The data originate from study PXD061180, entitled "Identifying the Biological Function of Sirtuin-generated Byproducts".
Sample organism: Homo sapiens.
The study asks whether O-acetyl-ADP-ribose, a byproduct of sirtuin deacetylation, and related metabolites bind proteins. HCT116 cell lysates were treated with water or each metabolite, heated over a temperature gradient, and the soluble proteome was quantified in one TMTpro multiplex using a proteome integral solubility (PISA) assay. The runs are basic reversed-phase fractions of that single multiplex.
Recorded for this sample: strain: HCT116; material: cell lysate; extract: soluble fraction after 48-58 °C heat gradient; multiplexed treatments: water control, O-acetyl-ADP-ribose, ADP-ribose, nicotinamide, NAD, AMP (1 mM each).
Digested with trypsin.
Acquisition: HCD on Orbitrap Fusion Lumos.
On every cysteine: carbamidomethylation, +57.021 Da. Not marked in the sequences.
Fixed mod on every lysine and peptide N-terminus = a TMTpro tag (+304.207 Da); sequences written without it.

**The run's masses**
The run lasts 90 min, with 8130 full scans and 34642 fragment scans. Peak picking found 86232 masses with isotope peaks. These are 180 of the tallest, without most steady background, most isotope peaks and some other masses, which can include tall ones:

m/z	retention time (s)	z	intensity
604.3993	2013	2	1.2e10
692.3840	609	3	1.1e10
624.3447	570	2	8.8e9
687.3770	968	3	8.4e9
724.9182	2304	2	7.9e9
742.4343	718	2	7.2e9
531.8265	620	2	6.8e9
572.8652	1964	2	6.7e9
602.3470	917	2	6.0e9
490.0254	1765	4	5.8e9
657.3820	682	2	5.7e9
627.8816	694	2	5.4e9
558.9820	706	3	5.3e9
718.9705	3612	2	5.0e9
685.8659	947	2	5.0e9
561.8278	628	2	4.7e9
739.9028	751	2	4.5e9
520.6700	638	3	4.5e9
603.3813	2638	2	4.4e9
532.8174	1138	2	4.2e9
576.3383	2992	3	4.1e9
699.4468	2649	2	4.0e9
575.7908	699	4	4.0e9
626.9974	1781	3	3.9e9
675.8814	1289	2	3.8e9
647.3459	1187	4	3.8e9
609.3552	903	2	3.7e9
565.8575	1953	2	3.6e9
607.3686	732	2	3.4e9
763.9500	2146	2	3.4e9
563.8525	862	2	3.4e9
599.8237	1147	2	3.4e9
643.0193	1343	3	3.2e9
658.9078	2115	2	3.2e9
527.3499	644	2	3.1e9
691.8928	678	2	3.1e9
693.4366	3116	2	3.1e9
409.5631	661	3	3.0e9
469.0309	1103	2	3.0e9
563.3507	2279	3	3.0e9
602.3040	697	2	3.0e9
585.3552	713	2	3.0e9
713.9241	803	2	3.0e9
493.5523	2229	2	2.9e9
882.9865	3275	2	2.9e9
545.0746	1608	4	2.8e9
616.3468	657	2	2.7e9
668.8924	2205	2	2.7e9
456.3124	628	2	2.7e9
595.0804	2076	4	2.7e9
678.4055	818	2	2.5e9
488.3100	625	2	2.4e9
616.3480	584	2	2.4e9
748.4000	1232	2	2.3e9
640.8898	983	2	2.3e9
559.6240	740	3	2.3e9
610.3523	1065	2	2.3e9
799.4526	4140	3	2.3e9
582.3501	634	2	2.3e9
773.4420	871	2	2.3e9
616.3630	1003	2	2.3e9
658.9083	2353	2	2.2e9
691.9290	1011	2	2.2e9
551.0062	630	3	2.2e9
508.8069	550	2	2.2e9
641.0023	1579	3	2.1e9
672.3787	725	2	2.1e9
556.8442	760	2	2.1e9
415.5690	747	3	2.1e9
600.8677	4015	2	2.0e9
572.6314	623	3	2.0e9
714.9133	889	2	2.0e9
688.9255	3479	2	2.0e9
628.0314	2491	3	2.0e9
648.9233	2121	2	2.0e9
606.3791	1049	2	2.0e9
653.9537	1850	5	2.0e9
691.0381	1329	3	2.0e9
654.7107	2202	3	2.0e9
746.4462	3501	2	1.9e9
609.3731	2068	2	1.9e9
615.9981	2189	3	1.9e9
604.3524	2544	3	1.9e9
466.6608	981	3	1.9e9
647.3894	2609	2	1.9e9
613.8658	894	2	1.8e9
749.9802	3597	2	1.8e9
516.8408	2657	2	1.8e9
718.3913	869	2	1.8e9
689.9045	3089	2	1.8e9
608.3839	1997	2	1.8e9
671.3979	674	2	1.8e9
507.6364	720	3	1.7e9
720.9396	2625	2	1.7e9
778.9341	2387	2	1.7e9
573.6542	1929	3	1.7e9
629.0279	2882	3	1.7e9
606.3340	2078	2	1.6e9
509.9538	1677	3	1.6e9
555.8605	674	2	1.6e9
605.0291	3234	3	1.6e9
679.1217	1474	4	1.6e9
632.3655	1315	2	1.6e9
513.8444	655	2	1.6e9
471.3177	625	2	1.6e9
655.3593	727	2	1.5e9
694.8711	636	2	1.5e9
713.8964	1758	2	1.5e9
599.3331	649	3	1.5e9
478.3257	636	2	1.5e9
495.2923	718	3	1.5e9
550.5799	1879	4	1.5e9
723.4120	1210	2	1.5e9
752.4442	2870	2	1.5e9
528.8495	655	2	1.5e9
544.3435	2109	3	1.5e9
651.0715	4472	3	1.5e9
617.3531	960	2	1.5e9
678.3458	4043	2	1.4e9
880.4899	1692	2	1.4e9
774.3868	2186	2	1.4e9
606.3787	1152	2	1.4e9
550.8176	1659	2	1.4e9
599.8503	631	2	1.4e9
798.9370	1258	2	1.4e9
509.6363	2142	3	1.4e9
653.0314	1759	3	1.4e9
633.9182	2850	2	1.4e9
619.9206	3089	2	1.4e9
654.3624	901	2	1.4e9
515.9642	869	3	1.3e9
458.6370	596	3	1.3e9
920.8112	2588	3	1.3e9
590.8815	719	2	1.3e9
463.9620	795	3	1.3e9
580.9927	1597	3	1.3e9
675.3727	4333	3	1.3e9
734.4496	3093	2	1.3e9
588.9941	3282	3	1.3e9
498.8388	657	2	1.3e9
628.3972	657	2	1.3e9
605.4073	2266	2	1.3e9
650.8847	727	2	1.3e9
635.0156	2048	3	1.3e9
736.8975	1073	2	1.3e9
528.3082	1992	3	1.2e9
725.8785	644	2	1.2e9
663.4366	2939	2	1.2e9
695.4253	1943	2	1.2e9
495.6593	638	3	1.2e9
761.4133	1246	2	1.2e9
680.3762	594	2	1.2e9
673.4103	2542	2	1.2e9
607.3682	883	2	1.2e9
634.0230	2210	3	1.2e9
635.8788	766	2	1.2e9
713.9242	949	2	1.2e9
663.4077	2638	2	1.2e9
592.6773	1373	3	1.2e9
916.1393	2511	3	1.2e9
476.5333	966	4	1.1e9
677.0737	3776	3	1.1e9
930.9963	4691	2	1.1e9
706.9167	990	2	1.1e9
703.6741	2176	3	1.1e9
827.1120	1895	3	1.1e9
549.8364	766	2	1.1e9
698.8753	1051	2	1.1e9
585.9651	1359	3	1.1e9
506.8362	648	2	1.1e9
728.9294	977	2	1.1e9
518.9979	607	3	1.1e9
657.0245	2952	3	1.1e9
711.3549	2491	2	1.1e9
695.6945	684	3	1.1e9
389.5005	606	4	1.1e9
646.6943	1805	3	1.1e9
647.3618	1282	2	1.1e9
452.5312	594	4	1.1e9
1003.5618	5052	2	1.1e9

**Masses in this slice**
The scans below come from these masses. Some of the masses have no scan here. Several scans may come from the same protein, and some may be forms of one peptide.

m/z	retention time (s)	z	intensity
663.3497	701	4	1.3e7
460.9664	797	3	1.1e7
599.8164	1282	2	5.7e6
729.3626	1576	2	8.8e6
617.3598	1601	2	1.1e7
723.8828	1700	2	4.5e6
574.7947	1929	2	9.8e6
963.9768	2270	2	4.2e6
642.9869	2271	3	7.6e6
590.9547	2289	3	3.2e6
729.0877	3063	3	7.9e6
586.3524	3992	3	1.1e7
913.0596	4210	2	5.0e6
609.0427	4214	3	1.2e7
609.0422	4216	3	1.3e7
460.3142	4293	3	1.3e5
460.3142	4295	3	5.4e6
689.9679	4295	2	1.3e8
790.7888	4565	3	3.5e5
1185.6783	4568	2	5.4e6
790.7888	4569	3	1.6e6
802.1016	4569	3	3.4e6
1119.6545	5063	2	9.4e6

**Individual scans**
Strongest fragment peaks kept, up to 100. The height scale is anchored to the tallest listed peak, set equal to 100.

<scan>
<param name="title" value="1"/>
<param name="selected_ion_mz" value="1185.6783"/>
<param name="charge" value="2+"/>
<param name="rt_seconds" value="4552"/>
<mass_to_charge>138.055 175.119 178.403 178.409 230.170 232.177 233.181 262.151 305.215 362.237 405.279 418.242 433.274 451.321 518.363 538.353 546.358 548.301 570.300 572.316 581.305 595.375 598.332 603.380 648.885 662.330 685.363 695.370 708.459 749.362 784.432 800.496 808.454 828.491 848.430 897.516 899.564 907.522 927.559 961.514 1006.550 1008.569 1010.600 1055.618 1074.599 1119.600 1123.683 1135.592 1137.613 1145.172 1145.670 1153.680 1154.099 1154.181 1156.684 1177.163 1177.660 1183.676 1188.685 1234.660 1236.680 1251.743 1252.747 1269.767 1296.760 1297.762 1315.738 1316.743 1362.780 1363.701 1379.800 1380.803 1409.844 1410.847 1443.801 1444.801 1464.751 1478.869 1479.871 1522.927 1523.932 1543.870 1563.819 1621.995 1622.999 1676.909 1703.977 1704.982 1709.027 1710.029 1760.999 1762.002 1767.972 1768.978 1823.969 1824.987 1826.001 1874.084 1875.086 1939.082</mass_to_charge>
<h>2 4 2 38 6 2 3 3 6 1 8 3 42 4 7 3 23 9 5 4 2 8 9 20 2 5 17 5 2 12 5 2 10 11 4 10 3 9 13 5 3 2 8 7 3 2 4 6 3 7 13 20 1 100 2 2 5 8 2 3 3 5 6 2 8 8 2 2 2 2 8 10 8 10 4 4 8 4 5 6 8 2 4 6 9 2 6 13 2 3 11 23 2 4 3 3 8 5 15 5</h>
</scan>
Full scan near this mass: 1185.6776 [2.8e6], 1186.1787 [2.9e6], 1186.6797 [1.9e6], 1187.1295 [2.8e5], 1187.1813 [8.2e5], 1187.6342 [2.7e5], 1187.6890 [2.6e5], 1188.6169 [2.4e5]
Peptide call: QLGPQVQQIILVSPM(ox)GVSR (99%)
From: General vesicular transport factor p115 (USO1, O60763)
Fragment assignments:
433.27	b1
546.36	b2
1762.00	y17-CH4SO isotope
1153.68	precursor-CH4SO++
603.38	b3
685.36	y7-CH4SO
927.56	b6
749.36	y7
1761.00	y17-CH4SO
828.49	b5
1380.80	y13-CH4SO isotope
897.52	y9-CH4SO
1410.85	b10 isotope
1623.00	b12 isotope
598.33	y6-CH4SO
405.28	a1
1297.76	b9 isotope
1379.80	y13-CH4SO
1409.84	b10
1296.76	b9
1523.93	b11 isotope
1010.60	y10-CH4SO
1183.68	b8
1055.62	b7
518.36	a2
1252.75	y12-CH4SO isotope
1703.98	y16-CH4SO
1622.00	b12
305.22	cleaved tag
1522.93	b11
1177.66	precursor-NH3++ isotope
1479.87	y14-CH4SO isotope
662.33	y6
961.51	y9
1874.08	y18-CH4SO
1251.74	y12-CH4SO
784.43	y8-CH4SO
1444.80	y13 isotope
175.12	y1
1478.87	y14-CH4SO
1123.68	y11-CH4SO
848.43	y8
1443.80	y13
418.24	y4
1824.99	y17
1074.60	y10
1710.03	b13 isotope
899.56	a6
262.15	y2
1316.74	y12 isotope
581.31	internal PQVQQ
800.50	a5
1177.16	precursor-NH3++
1315.74	y12
1709.03	b13
1767.97	y16

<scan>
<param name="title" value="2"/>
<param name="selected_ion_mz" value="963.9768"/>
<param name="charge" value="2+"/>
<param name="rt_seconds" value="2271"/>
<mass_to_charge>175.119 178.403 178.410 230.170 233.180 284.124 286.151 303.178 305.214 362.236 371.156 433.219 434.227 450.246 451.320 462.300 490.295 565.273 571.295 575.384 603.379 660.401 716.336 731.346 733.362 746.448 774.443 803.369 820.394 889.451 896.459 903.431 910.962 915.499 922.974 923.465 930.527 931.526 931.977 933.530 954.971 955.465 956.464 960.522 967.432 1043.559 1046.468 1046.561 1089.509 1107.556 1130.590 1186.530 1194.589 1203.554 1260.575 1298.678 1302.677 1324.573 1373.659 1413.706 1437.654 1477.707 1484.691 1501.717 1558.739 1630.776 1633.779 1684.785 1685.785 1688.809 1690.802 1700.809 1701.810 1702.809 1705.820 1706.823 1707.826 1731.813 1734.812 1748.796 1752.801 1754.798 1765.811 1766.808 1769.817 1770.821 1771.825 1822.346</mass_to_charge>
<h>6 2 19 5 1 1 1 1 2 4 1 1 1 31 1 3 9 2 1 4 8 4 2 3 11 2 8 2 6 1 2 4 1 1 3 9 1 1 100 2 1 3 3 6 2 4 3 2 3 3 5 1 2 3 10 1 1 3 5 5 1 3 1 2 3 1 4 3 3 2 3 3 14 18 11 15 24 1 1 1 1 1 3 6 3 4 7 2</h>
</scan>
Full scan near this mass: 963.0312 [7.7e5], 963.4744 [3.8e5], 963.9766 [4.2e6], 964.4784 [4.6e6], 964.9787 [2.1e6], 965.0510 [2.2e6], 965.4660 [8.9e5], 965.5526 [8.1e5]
Peptide call: GQLGNWM(ox)SPADFQR (99%)
From: Phosphoenolpyruvate carboxykinase [GTP], mitochondrial (PCK2, Q16822)
Fragment assignments:
931.98	precursor-CH4SO++
450.25	y3
733.36	y6
1260.58	y11-CH4SO
490.30	b2
774.44	b5
603.38	b3
175.12	y1
820.39	y7
960.52	b6
1373.66	y12-CH4SO
1413.71	b11-CH4SO
1130.59	b8-CH4SO
1043.56	b7-CH4SO
903.43	y8-CH4SO
362.24	b1
660.40	b4
575.38	a3
955.47	precursor-NH3++
1324.57	y11
1089.51	y9-CH4SO
462.30	a2
1477.71	b11
1203.55	y10-CH4SO
1107.56	b7
1194.59	b8
305.21	cleaved tag
716.34	y6-NH3
803.37	y7-NH3
565.27	y4
1501.72	y13-CH4SO
746.45	a5
967.43	y8
954.97	precursor-H2O++
1437.65	y12
303.18	y2
284.12	internal PAD
433.22	y3-NH3
1734.81	b13-H2O
1298.68	b10-CH4SO
286.15	y2-NH3
371.16	internal SPAD

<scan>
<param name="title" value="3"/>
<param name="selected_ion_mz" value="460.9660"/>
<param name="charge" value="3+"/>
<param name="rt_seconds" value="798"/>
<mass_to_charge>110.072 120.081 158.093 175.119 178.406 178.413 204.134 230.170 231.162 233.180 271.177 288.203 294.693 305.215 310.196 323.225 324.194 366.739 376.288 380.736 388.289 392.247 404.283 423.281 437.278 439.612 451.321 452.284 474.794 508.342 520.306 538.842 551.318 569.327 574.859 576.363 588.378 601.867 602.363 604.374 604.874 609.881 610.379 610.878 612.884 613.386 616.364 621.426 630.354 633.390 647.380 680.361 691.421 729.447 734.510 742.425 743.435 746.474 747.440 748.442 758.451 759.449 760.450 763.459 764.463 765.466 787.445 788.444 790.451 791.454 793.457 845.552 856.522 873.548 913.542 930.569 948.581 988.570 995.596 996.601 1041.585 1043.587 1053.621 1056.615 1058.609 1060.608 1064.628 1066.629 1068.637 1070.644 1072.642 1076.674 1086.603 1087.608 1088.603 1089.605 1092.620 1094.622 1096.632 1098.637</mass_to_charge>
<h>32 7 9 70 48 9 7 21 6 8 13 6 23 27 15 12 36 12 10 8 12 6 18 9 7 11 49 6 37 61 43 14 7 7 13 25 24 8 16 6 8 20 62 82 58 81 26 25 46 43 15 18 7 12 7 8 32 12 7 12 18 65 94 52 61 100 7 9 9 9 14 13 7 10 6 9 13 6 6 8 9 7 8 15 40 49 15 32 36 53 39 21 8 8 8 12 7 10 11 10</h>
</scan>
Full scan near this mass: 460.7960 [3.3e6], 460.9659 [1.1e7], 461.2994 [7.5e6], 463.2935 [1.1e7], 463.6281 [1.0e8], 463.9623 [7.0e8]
Peptide call: RGEIIGK (90%)
From: Microtubule-associated protein 1A (MAP1A, P78559)
Fragment assignments:
508.34	y2
451.32	y1
630.35	b3-NH3
324.19	b3++
743.44	b4-NH3
305.22	cleaved tag
621.43	y3
647.38	b3
845.55	a5
873.55	b5
930.57	b6
380.74	b4++
437.28	b5++
856.52	b5-NH3
734.51	y4
913.54	b6-NH3
231.16	b1++

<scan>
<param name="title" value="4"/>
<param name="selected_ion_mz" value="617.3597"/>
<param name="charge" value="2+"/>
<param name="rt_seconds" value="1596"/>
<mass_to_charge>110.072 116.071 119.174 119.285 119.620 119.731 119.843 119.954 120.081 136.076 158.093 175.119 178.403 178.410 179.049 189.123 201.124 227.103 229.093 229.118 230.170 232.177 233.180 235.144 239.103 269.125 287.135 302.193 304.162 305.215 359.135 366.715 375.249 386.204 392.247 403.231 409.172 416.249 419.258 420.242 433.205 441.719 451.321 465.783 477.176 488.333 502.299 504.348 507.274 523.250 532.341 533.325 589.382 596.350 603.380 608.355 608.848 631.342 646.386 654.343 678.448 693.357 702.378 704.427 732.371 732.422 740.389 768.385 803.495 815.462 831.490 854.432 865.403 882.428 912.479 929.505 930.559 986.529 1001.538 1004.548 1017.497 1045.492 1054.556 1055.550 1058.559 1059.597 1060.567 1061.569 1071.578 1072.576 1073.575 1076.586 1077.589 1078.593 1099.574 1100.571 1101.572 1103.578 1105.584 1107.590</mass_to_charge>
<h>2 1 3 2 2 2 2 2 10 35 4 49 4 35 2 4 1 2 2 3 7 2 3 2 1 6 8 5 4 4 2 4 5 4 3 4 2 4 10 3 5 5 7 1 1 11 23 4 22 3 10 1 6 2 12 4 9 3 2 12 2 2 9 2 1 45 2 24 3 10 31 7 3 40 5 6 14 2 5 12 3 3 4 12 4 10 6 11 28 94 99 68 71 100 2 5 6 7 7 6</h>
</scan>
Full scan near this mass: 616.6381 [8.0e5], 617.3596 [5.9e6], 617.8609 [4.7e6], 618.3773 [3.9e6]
Peptide call: NLAEVVER (99%)
From: F-box only protein 22 (FBXO22, Q8NEZ5)
Fragment assignments:
175.12	y1
732.42	b4
831.49	b5
502.30	y4
930.56	b6
603.38	b3
815.46	y7
419.26	b1
532.34	b2
1059.60	b7
702.38	y6
608.85	precursor-NH3++
287.14	y2-NH3
608.36	precursor-H2O++
158.09	y1-NH3
386.20	y3-NH3
304.16	y2
403.23	y3
305.22	cleaved tag
504.35	a2
631.34	y5
803.50	a5
704.43	a4

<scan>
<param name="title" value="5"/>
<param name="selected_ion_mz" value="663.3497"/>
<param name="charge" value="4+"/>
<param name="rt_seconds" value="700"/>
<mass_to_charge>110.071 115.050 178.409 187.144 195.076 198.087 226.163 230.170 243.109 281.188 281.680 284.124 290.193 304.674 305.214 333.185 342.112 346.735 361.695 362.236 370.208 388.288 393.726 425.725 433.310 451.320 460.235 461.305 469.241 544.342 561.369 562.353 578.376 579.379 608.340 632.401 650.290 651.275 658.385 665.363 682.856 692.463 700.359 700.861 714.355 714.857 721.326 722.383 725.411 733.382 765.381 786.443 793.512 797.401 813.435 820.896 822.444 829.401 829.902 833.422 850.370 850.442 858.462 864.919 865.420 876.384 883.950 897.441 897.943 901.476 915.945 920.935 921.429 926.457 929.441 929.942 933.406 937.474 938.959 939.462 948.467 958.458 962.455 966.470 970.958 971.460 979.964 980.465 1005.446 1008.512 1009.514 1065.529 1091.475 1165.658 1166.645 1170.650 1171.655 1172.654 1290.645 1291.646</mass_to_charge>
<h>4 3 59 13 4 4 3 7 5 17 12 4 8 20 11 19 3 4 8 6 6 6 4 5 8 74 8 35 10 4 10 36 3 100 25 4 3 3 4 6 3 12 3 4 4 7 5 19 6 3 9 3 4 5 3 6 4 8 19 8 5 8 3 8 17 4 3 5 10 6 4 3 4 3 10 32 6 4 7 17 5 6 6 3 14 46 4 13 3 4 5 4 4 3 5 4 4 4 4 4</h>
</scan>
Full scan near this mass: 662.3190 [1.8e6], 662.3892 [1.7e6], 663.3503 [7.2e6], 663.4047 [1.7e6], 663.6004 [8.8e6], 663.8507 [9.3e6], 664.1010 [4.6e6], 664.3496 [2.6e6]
Peptide call: GVM(ox)GGQSAGPQHTEAETIQK (99%)
From: General vesicular transport factor p115 (USO1, O60763)
Fragment assignments:
579.38	y2
451.32	y1
971.46	b17-NH3++
562.35	y2-NH3
461.31	b2
608.34	b3
722.38	b5
865.42	b15++ isotope
970.96	b17-H2O++
281.68	y2-NH3++
692.46	y3
305.21	cleaved tag
561.37	y2-H2O
929.44	b16++
850.44	b6
829.40	b14++
864.92	b15++
433.31	a2
290.19	y2++
833.42	b6-NH3
714.86	b12++ isotope
362.24	b1
665.36	b4
1009.51	b8 isotope
243.11	internal GGQ
793.51	y4
658.39	b5-CH4SO
1065.53	b9
1008.51	b8
714.36	b12++
822.44	a6
1291.65	b11 isotope
544.34	b3-CH4SO
110.07	imm H
979.96	b17++
1290.65	b11
937.47	b7
346.74	y3++
920.94	b16-NH3++
115.05	internal GG
786.44	b6-CH4SO
226.16	y1++

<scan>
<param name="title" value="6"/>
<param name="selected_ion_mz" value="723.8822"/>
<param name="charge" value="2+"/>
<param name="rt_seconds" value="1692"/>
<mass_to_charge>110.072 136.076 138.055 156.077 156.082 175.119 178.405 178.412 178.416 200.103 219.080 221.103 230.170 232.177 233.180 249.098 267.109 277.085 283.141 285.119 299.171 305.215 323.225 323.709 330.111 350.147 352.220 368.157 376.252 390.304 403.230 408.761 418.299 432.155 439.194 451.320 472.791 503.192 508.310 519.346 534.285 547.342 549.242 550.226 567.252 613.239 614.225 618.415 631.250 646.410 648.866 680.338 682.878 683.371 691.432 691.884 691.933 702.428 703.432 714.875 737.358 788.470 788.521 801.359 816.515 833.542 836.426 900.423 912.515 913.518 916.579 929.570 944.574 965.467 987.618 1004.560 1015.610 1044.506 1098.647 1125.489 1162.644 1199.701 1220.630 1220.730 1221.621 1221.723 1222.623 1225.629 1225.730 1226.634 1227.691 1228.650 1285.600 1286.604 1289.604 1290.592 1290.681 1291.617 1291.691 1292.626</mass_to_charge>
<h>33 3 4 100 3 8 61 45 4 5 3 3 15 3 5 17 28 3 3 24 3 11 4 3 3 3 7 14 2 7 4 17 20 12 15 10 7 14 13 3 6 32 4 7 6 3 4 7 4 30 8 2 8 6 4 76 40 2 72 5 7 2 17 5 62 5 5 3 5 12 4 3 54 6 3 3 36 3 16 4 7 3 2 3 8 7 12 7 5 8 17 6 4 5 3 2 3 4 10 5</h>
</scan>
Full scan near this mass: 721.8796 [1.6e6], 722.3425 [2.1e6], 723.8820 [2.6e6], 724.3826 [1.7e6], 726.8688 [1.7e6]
Peptide call: LEVGIQAM(ox)EH (99%)
From: General vesicular transport factor p115 (USO1, O60763)
Fragment assignments:
156.08	y1
691.88	precursor-CH4SO++
703.43	b4
816.52	b5
944.57	b6
1015.61	b7
110.07	imm H
547.34	b2
646.41	b3
267.11	y2-H2O
285.12	y2
418.30	b1
788.52	a5
1227.69	b9-CH4SO
1098.65	b8-CH4SO
439.19	y4-CH4SO
368.16	y3-CH4SO
503.19	y4
432.16	y3
305.22	cleaved tag
1291.69	b9
618.42	a3
737.36	y7-CH4SO
1162.64	b8
390.30	a1
965.47	y9-CH4SO
567.25	y5-CH4SO
714.88	precursor-H2O++
836.43	y8-CH4SO
200.10	internal QA
801.36	y7
916.58	a6
614.23	y5-NH3
631.25	y5
519.35	a2
219.08	internal AM(ox)
277.09	internal M(ox)E
900.42	y8
987.62	a7
613.24	y5-H2O
299.17	internal GIQ
680.34	y6-CH4SO

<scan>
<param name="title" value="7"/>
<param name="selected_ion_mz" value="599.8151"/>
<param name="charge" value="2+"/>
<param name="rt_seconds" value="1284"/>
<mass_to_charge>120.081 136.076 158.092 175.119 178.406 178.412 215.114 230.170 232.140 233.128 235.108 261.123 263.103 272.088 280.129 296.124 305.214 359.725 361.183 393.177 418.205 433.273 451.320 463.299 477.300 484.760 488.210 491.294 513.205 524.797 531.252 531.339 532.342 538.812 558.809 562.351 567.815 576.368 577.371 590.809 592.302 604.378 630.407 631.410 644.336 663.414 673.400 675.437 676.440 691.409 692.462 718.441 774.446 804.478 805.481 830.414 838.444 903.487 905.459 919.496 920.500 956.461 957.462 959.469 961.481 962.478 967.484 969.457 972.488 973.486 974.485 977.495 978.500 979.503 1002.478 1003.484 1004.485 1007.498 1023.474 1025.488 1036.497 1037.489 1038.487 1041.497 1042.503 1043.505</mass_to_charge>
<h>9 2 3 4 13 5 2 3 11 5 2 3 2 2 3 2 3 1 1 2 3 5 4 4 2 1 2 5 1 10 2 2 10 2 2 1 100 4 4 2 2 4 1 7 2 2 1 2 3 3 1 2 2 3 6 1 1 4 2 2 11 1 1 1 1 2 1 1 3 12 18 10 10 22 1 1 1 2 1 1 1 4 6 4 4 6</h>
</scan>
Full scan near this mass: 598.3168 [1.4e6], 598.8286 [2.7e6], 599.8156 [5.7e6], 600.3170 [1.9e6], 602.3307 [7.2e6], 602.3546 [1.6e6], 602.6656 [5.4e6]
Peptide call: WLSM(ox)EGR (85%)
From: Phosphoenolpyruvate carboxykinase [GTP], mitochondrial (PCK2, Q16822)
Fragment assignments:
567.82	precursor-CH4SO++
232.14	y2
491.29	b1
175.12	y1
903.49	b5-CH4SO
604.38	b2
463.30	a1
691.41	b3
305.21	cleaved tag
158.09	y1-NH3
644.34	y6-CH4SO
590.81	precursor-H2O++
663.41	a3
774.45	b4-CH4SO
215.11	y2-NH3
531.25	y5-CH4SO
967.48	b5
673.40	b3-H2O
361.18	y3
838.44	b4

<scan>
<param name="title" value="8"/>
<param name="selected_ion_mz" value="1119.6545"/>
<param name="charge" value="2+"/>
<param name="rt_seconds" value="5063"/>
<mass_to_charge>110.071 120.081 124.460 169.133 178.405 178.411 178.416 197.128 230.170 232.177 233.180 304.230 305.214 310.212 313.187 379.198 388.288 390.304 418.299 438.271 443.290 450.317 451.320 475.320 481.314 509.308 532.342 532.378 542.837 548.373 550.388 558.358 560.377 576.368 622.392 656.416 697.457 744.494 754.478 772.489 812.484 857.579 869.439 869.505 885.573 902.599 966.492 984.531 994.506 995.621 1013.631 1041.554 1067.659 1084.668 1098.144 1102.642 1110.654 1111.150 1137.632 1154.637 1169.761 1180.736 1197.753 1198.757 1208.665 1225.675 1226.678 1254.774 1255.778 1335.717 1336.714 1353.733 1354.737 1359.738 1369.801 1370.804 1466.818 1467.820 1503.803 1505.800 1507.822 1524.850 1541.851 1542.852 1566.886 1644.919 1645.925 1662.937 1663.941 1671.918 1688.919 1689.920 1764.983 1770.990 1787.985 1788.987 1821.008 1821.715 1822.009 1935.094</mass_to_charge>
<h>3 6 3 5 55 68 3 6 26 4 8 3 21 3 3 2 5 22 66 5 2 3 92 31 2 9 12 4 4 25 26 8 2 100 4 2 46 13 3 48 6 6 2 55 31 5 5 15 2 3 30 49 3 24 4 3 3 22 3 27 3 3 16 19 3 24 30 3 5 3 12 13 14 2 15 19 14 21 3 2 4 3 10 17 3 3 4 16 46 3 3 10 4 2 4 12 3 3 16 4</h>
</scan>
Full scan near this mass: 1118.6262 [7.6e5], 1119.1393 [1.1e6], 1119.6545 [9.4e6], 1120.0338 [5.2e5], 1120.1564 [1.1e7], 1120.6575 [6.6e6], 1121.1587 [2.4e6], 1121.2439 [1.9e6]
Peptide call: LGTPVLQALGDGDFVK (99%)
From: Phosphoenolpyruvate carboxykinase [GTP], mitochondrial (PCK2, Q16822)
Fragment assignments:
576.37	b3
451.32	y1
418.30	b1
869.51	y5
1041.55	y7
772.49	b5
697.46	y3
475.32	b2
885.57	b6
1013.63	b7
1226.68	y9 isotope
1154.64	y8
550.39	y2
548.37	a3
1084.67	b8
1225.68	y9
1111.15	precursor-NH3++
390.30	a1
1467.82	y11 isotope
305.21	cleaved tag
1198.76	b9 isotope
1370.80	b11 isotope
1542.85	b13 isotope
1662.94	y13
1197.75	b9
1369.80	b11
984.53	y6
1354.74	y10 isotope
1466.82	y11
744.49	a5
1353.73	y10
1336.71	y10-NH3
1541.85	b13
509.31	internal PVLQA
558.36	b3-H2O
857.58	a6
812.48	y4
120.08	imm F
197.13	internal PV
438.27	internal PVLQ
169.13	internal PV-CO
1645.93	y13-NH3
1787.99	b15
532.38	y2-H2O
622.39	internal PVLQAL
310.21	internal PVL
1688.92	b14
1335.72	y10-H2O
1821.01	y15
995.62	b7-H2O
1254.77	b10
754.48	b5-H2O
313.19	internal LQA
1110.65	precursor-H2O++
1180.74	b9-NH3
1169.76	a9
1644.92	y13-H2O

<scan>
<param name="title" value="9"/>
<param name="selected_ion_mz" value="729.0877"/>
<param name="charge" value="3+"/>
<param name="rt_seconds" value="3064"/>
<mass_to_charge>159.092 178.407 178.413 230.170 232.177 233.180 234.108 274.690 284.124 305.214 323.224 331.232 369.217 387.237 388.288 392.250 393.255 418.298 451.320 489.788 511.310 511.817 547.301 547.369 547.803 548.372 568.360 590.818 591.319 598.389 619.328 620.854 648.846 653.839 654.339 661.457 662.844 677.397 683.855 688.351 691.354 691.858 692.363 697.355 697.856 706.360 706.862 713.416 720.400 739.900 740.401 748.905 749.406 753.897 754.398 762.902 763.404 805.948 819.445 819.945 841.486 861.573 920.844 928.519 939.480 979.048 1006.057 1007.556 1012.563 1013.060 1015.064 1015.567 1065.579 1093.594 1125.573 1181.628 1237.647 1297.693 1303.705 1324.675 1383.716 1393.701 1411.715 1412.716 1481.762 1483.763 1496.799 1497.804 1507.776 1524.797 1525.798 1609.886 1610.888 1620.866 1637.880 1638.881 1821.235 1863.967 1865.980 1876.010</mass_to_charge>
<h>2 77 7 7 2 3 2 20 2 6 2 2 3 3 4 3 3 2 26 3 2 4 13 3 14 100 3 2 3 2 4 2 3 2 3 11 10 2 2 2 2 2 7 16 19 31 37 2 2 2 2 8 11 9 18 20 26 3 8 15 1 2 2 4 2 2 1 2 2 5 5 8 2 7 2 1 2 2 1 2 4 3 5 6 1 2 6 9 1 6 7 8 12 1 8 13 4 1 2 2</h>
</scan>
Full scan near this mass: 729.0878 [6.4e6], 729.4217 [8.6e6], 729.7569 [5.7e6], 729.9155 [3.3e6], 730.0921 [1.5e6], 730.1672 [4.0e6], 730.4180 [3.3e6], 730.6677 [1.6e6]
Peptide call: RFELQDSGSSLLPK (99%)
From: von Willebrand factor A domain-containing protein 8 (VWA8, A3KMH1)
Fragment assignments:
548.37	y2
706.86	b10++ isotope
706.36	b10++
451.32	y1
763.40	b11++ isotope
762.90	b11++
274.69	y2++
697.86	b10-H2O++ isotope
697.36	b10-H2O++
819.95	b12++ isotope
547.80	b6++ isotope
547.30	b6++
1638.88	b12 isotope
1610.89	a12 isotope
661.46	y3
662.84	b9++
1497.80	a11 isotope
753.90	b11-H2O++
1609.89	a12
1637.88	b12
819.45	b12++
1525.80	b11 isotope
1093.59	b6
1496.80	a11
305.21	cleaved tag
1524.80	b11
1412.72	b10 isotope
1411.72	b10
619.33	b8++
1383.72	a10
1393.70	b10-H2O
489.79	b5++
654.34	b9-H2O++ isotope
369.22	b3++
653.84	b9-H2O++
590.82	b7++
861.57	y5
720.40	b3-NH3
331.23	y3++
1324.68	b9
1237.65	b8
1620.87	b12-NH3
1507.78	b11-NH3

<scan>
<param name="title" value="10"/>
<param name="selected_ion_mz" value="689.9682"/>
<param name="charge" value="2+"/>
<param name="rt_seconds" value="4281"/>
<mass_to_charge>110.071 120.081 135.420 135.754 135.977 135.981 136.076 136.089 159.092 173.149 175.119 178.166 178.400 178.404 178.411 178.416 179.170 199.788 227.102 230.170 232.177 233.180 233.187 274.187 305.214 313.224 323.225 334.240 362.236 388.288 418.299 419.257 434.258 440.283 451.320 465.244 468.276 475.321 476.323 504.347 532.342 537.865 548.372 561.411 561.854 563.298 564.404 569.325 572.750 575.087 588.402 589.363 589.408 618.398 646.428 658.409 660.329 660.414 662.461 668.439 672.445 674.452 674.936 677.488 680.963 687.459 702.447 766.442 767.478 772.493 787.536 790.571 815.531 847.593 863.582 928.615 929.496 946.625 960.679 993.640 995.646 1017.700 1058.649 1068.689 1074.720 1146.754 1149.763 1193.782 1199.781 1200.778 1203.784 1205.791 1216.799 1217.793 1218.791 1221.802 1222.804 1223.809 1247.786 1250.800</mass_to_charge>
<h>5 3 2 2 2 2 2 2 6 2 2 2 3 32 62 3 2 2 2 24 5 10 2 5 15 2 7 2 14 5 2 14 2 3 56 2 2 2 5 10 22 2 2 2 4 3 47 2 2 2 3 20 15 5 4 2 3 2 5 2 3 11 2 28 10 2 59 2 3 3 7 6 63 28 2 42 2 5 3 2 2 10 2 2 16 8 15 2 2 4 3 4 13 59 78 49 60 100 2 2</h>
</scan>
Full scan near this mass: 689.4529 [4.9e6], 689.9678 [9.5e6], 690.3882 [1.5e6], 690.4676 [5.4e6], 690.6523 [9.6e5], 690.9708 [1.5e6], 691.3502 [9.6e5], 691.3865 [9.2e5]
Peptide call: GGLGLILK (99%)
From: 26S proteasome non-ATPase regulatory subunit 10 (PSMD10, O75832)
Fragment assignments:
815.53	b6
702.45	b5
451.32	y1
564.40	y2
928.62	b7
847.59	y5
677.49	y3
532.34	b3
589.36	b4
305.21	cleaved tag
362.24	b1
419.26	b2
674.45	a5
504.35	a3
1017.70	y7
680.96	precursor-H2O++
787.54	a6
790.57	y4
960.68	y6
334.24	a1

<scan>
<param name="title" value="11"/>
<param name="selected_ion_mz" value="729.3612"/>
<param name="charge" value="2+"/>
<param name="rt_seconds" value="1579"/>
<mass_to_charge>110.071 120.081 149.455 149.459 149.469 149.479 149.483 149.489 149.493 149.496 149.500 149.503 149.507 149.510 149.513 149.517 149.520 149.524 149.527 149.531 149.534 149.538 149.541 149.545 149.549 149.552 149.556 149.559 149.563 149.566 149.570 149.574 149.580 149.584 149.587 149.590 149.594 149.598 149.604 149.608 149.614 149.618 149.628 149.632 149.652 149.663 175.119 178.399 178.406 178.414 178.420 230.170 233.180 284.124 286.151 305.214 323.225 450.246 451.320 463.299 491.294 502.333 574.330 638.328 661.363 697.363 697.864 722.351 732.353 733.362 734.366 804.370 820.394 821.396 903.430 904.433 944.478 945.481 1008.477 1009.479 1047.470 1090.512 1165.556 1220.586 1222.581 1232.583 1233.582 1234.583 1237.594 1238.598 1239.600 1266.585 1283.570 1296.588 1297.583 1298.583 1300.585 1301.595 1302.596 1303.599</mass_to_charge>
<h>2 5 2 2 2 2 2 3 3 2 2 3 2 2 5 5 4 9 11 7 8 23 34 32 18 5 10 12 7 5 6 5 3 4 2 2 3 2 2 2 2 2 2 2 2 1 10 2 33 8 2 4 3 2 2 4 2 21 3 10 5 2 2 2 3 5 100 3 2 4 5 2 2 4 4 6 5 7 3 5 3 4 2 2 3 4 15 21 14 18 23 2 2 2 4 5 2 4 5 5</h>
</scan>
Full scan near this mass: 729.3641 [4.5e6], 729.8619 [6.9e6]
Against scan 2, this peptide measures about 469.23 Da lighter. Shared peaks include that scan's y1, y3, y6 and y7. Shifted by that mass: that scan's b6 to 491.29 (b1 here), b7 to 638.33 (b2 here), b11 to 1008.48 (b6 here).
Peptide call: WM(ox)SPADFQR (55%)
From: Phosphoenolpyruvate carboxykinase [GTP], mitochondrial (PCK2, Q16822), if the peptide is right
Fragment assignments:
450.25	y3
463.30	a1
175.12	y1
491.29	b1
697.36	a3
120.08	imm F
944.48	b6-CH4SO
733.36	y6
903.43	y8-CH4SO
305.21	cleaved tag
661.36	b3-CH4SO
1008.48	b6
820.39	y7
638.33	b2
286.15	y2-NH3
574.33	b2-CH4SO
1266.59	b8-NH3

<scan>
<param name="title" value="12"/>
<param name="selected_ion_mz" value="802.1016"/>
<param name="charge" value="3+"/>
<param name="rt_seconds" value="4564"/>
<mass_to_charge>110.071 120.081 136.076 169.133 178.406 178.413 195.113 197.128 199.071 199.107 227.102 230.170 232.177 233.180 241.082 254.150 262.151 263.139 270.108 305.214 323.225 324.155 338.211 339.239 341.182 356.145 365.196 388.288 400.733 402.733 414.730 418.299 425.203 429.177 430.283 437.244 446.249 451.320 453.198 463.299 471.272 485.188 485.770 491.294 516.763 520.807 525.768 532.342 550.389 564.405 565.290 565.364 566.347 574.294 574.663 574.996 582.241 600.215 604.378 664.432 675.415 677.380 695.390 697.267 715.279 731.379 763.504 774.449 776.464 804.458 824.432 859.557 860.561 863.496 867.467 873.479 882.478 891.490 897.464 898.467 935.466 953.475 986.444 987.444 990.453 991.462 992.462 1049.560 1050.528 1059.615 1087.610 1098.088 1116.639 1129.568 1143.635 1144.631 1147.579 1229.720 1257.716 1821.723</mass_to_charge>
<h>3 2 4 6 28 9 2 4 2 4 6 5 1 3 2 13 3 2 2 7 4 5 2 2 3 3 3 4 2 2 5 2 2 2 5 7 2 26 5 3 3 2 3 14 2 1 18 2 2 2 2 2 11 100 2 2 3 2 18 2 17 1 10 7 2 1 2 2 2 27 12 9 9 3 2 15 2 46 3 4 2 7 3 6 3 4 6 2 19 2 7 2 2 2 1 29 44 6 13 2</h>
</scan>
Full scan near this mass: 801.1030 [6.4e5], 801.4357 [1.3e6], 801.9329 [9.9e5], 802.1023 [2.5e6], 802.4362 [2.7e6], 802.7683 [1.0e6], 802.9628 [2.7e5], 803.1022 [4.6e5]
Peptide call: WLAESPVGLPPEEEDK (99%)
From: Microtubule-associated protein 1A (MAP1A, P78559)
Fragment assignments:
574.29	y7++
891.49	b5
1147.58	y7
1144.63	b8
804.46	b4
451.32	y1
1050.53	y6
604.38	b2
525.77	y6++
675.42	b3
873.48	b5-H2O
491.29	b1
1257.72	b9
254.15	internal PVG
824.43	y4
566.35	y2
695.39	y3
1087.61	b7
697.27	internal PPEEED
953.48	y5
305.21	cleaved tag
169.13	internal PV-CO
227.10	internal PE
1229.72	a9
453.20	internal PPEE
324.16	internal PPE
199.11	internal PE-CO
197.13	internal PV
463.30	a1
863.50	a5
582.24	internal PPEEE
356.15	internal PEE
341.18	internal SPVG
600.22	internal PEEED
516.76	y6-H2O++
195.11	internal PP
776.46	a4
935.47	y5-H2O
1129.57	y7-H2O
565.29	y7-H2O++
1059.62	a7
485.19	internal PEEE
1116.64	a8
677.38	y3-H2O

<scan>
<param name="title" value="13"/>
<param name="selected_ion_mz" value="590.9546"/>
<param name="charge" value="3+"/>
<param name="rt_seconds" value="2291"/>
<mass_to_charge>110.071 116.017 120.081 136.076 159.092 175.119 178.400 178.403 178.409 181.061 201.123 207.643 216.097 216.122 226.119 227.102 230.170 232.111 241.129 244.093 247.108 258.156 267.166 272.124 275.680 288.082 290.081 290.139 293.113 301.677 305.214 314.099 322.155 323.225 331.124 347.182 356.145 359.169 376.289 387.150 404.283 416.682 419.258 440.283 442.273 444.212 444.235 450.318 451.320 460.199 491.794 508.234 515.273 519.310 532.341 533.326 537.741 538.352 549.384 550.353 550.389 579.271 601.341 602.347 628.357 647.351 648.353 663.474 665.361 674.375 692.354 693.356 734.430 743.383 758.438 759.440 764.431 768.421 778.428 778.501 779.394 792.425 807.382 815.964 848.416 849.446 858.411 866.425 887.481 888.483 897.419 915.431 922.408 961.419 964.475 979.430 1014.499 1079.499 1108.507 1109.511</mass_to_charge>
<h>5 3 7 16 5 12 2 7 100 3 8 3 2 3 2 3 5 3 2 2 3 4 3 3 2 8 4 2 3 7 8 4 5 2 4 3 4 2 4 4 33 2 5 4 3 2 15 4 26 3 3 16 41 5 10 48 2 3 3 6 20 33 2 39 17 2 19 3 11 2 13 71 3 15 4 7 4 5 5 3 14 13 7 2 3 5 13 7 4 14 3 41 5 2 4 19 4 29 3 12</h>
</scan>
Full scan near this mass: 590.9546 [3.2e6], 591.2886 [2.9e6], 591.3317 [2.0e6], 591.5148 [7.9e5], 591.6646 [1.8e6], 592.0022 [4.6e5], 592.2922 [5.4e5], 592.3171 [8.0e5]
Peptide call: VECVGDDIAWM(ox)R (99%)
From: Phosphoenolpyruvate carboxykinase [GTP], mitochondrial (PCK2, Q16822)
Fragment assignments:
693.36	b3
533.33	b2
515.27	y4-CH4SO
915.43	y8-CH4SO
404.28	b1
579.27	y4
1079.50	b7
979.43	y8
628.36	y5-CH4SO
508.23	y3
444.24	y3-CH4SO
743.38	y6-CH4SO
858.41	y7-CH4SO
692.35	y5
792.43	b4
175.12	y1
665.36	a3
288.08	internal GDD
305.21	cleaved tag
807.38	y6
922.41	y7
849.45	b5
322.16	y2
159.09	imm W
1014.50	y9-CH4SO
764.43	a4
376.29	a1
387.15	internal VGDD
964.48	b6
258.16	y2-CH4SO
272.12	internal VGD
961.42	y8-H2O
290.14	y4++
Probably mixed in: VDEMSQDIVK, 3+, precursor 591.33. Ions: y1 451.32, b2 519.31, y2 550.39, b3 648.35, y3 663.47, y4 778.50, b4 779.39, b5 866.43, b7 1109.51

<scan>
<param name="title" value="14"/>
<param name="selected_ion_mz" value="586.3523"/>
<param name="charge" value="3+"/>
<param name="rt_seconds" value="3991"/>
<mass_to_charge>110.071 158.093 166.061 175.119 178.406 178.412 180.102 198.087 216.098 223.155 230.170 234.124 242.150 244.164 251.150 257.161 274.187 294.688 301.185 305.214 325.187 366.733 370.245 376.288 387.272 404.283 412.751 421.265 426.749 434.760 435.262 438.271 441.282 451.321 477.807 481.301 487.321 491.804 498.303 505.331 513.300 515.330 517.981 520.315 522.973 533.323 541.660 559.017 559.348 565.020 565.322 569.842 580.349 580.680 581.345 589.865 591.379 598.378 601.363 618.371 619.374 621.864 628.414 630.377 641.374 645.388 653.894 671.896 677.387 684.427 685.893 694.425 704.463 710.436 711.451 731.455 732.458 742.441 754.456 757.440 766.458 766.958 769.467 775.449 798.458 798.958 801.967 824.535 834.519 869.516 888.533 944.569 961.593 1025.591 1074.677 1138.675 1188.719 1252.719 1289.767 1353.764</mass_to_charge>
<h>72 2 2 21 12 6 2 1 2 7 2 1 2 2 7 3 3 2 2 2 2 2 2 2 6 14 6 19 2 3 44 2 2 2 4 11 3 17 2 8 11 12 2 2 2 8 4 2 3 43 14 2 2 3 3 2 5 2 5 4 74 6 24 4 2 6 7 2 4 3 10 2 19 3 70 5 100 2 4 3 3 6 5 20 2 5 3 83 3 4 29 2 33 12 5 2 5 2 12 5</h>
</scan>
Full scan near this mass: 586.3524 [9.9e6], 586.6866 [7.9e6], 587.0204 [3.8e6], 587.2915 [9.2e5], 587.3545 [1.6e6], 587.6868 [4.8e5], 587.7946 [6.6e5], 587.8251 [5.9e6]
Peptide call: VTNLHLM(ox)LQLVR (99%)
From: General vesicular transport factor p115 (USO1, O60763)
Fragment assignments:
732.46	b4
824.54	y7-CH4SO
619.37	b3
110.07	imm H
711.45	y6-CH4SO
435.26	b5++
565.02	precursor-CH4SO+++
961.59	y8-CH4SO
888.53	y7
628.41	y5
175.12	y1
775.45	y6
704.46	a4
491.80	b6++
565.32	b7++
404.28	b1
1025.59	y8
1289.77	y11-CH4SO
515.33	y4
513.30	y8++
481.30	y8-CH4SO++
685.89	b9++
505.33	b2
251.15	internal LH
223.16	internal LH-CO
387.27	y3
645.39	y11-CH4SO++
621.86	b8++
1074.68	y9-CH4SO
1188.72	y10-CH4SO
591.38	a3
1353.76	y11
601.36	b3-H2O
677.39	y11++
869.52	b5
274.19	y2
487.32	b2-H2O
580.68	precursor-NH3+++
257.16	y2-NH3
158.09	y1-NH3
426.75	b5-NH3++
376.29	a1
742.44	b10++
1138.68	y9
370.25	y3-NH3
242.15	internal LQ
216.10	internal TN
498.30	y4-NH3
580.35	precursor-H2O+++
1252.72	y10
305.21	cleaved tag
569.84	y9++
198.09	internal TN-H2O

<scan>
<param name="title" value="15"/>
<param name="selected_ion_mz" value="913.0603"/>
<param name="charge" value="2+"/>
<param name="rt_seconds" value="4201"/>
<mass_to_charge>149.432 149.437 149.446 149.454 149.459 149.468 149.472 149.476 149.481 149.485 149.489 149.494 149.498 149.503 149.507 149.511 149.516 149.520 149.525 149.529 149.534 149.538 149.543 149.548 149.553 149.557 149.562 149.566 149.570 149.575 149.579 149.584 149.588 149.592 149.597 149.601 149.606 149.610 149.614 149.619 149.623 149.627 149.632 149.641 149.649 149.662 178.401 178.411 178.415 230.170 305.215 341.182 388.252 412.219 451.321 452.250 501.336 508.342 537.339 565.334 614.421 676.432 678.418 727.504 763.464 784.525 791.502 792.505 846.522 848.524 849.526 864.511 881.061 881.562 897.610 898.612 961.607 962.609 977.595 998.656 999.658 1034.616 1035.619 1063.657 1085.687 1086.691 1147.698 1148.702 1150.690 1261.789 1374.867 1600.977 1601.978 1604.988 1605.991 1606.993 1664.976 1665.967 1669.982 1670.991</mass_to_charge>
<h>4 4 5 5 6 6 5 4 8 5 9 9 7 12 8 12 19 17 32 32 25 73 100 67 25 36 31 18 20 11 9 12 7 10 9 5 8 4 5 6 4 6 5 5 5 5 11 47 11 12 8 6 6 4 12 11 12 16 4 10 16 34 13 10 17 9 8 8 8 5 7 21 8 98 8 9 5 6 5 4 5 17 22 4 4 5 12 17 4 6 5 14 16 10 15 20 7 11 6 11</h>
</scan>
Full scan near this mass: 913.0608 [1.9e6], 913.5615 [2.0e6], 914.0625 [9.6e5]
Peptide call: M(ox)LILGITSPAGK (90%)
From: Phosphoenolpyruvate carboxykinase [GTP], mitochondrial (PCK2, Q16822)
Fragment assignments:
676.43	y4
1035.62	y8 isotope
864.51	y6
1034.62	y8
763.46	y5
614.42	b3-CH4SO
508.34	y2
678.42	b3
501.34	b2-CH4SO
1147.70	y9
451.32	y1
452.25	b1
727.50	b4-CH4SO
565.33	b2
784.53	b5-CH4SO
898.61	b6-CH4SO isotope
881.06	precursor-CH4SO++
897.61	b6-CH4SO
305.22	cleaved tag
791.50	b4
848.52	b5
999.66	b7-CH4SO isotope
977.60	y7
1086.69	b8-CH4SO isotope
961.61	b6
998.66	b7-CH4SO
537.34	a2
1085.69	b8-CH4SO

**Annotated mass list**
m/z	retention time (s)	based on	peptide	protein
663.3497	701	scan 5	GVM(ox)GGQSAGPQHTEAETIQK	USO1
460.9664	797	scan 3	RGEIIGK	MAP1A
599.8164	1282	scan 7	WLSM(ox)EGR	PCK2
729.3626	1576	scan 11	WM(ox)SPADFQR (uncertain)	PCK2, if the peptide is right
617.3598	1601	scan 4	NLAEVVER	FBXO22
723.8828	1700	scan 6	LEVGIQAM(ox)EH	USO1
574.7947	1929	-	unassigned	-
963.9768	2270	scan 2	GQLGNWM(ox)SPADFQR	PCK2
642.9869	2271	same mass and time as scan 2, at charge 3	GQLGNWM(ox)SPADFQR	PCK2
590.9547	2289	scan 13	VECVGDDIAWM(ox)R	PCK2
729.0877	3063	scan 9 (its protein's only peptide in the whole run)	RFELQDSGSSLLPK	VWA8 (rests on one peptide)
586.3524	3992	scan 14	VTNLHLM(ox)LQLVR	USO1
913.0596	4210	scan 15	M(ox)LILGITSPAGK	PCK2
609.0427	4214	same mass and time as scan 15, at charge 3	M(ox)LILGITSPAGK	PCK2
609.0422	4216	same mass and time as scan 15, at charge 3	M(ox)LILGITSPAGK	PCK2
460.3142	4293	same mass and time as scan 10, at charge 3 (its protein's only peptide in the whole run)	GGLGLILK	PSMD10 (rests on one peptide)
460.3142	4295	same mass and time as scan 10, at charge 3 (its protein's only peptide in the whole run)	GGLGLILK	PSMD10 (rests on one peptide)
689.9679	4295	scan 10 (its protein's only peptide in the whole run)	GGLGLILK	PSMD10 (rests on one peptide)
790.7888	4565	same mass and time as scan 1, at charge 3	QLGPQVQQIILVSPM(ox)GVSR	USO1
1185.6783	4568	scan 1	QLGPQVQQIILVSPM(ox)GVSR	USO1
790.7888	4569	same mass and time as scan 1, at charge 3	QLGPQVQQIILVSPM(ox)GVSR	USO1
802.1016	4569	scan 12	WLAESPVGLPPEEEDK	MAP1A
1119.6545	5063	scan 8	LGTPVLQALGDGDFVK	PCK2

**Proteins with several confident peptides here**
- Scans 1, 5, 6 and 14: 4 peptides of General vesicular transport factor p115 (USO1, O60763). These scans cover residues 6-25, 55-64, 152-170 and 277-288 of its 962 residues.
- Scans 2, 7, 8, 13 and 15: 5 peptides of Phosphoenolpyruvate carboxykinase [GTP], mitochondrial (PCK2, Q16822). These scans cover residues 129-142, 194-209, 283-294, 323-334 and 515-521 of its 640 residues. Scan 11 may belong here too.
- Scans 3 and 12: 2 peptides of Microtubule-associated protein 1A (MAP1A, P78559). These scans cover residues 924-930 and 1772-1787 of its 2803 residues.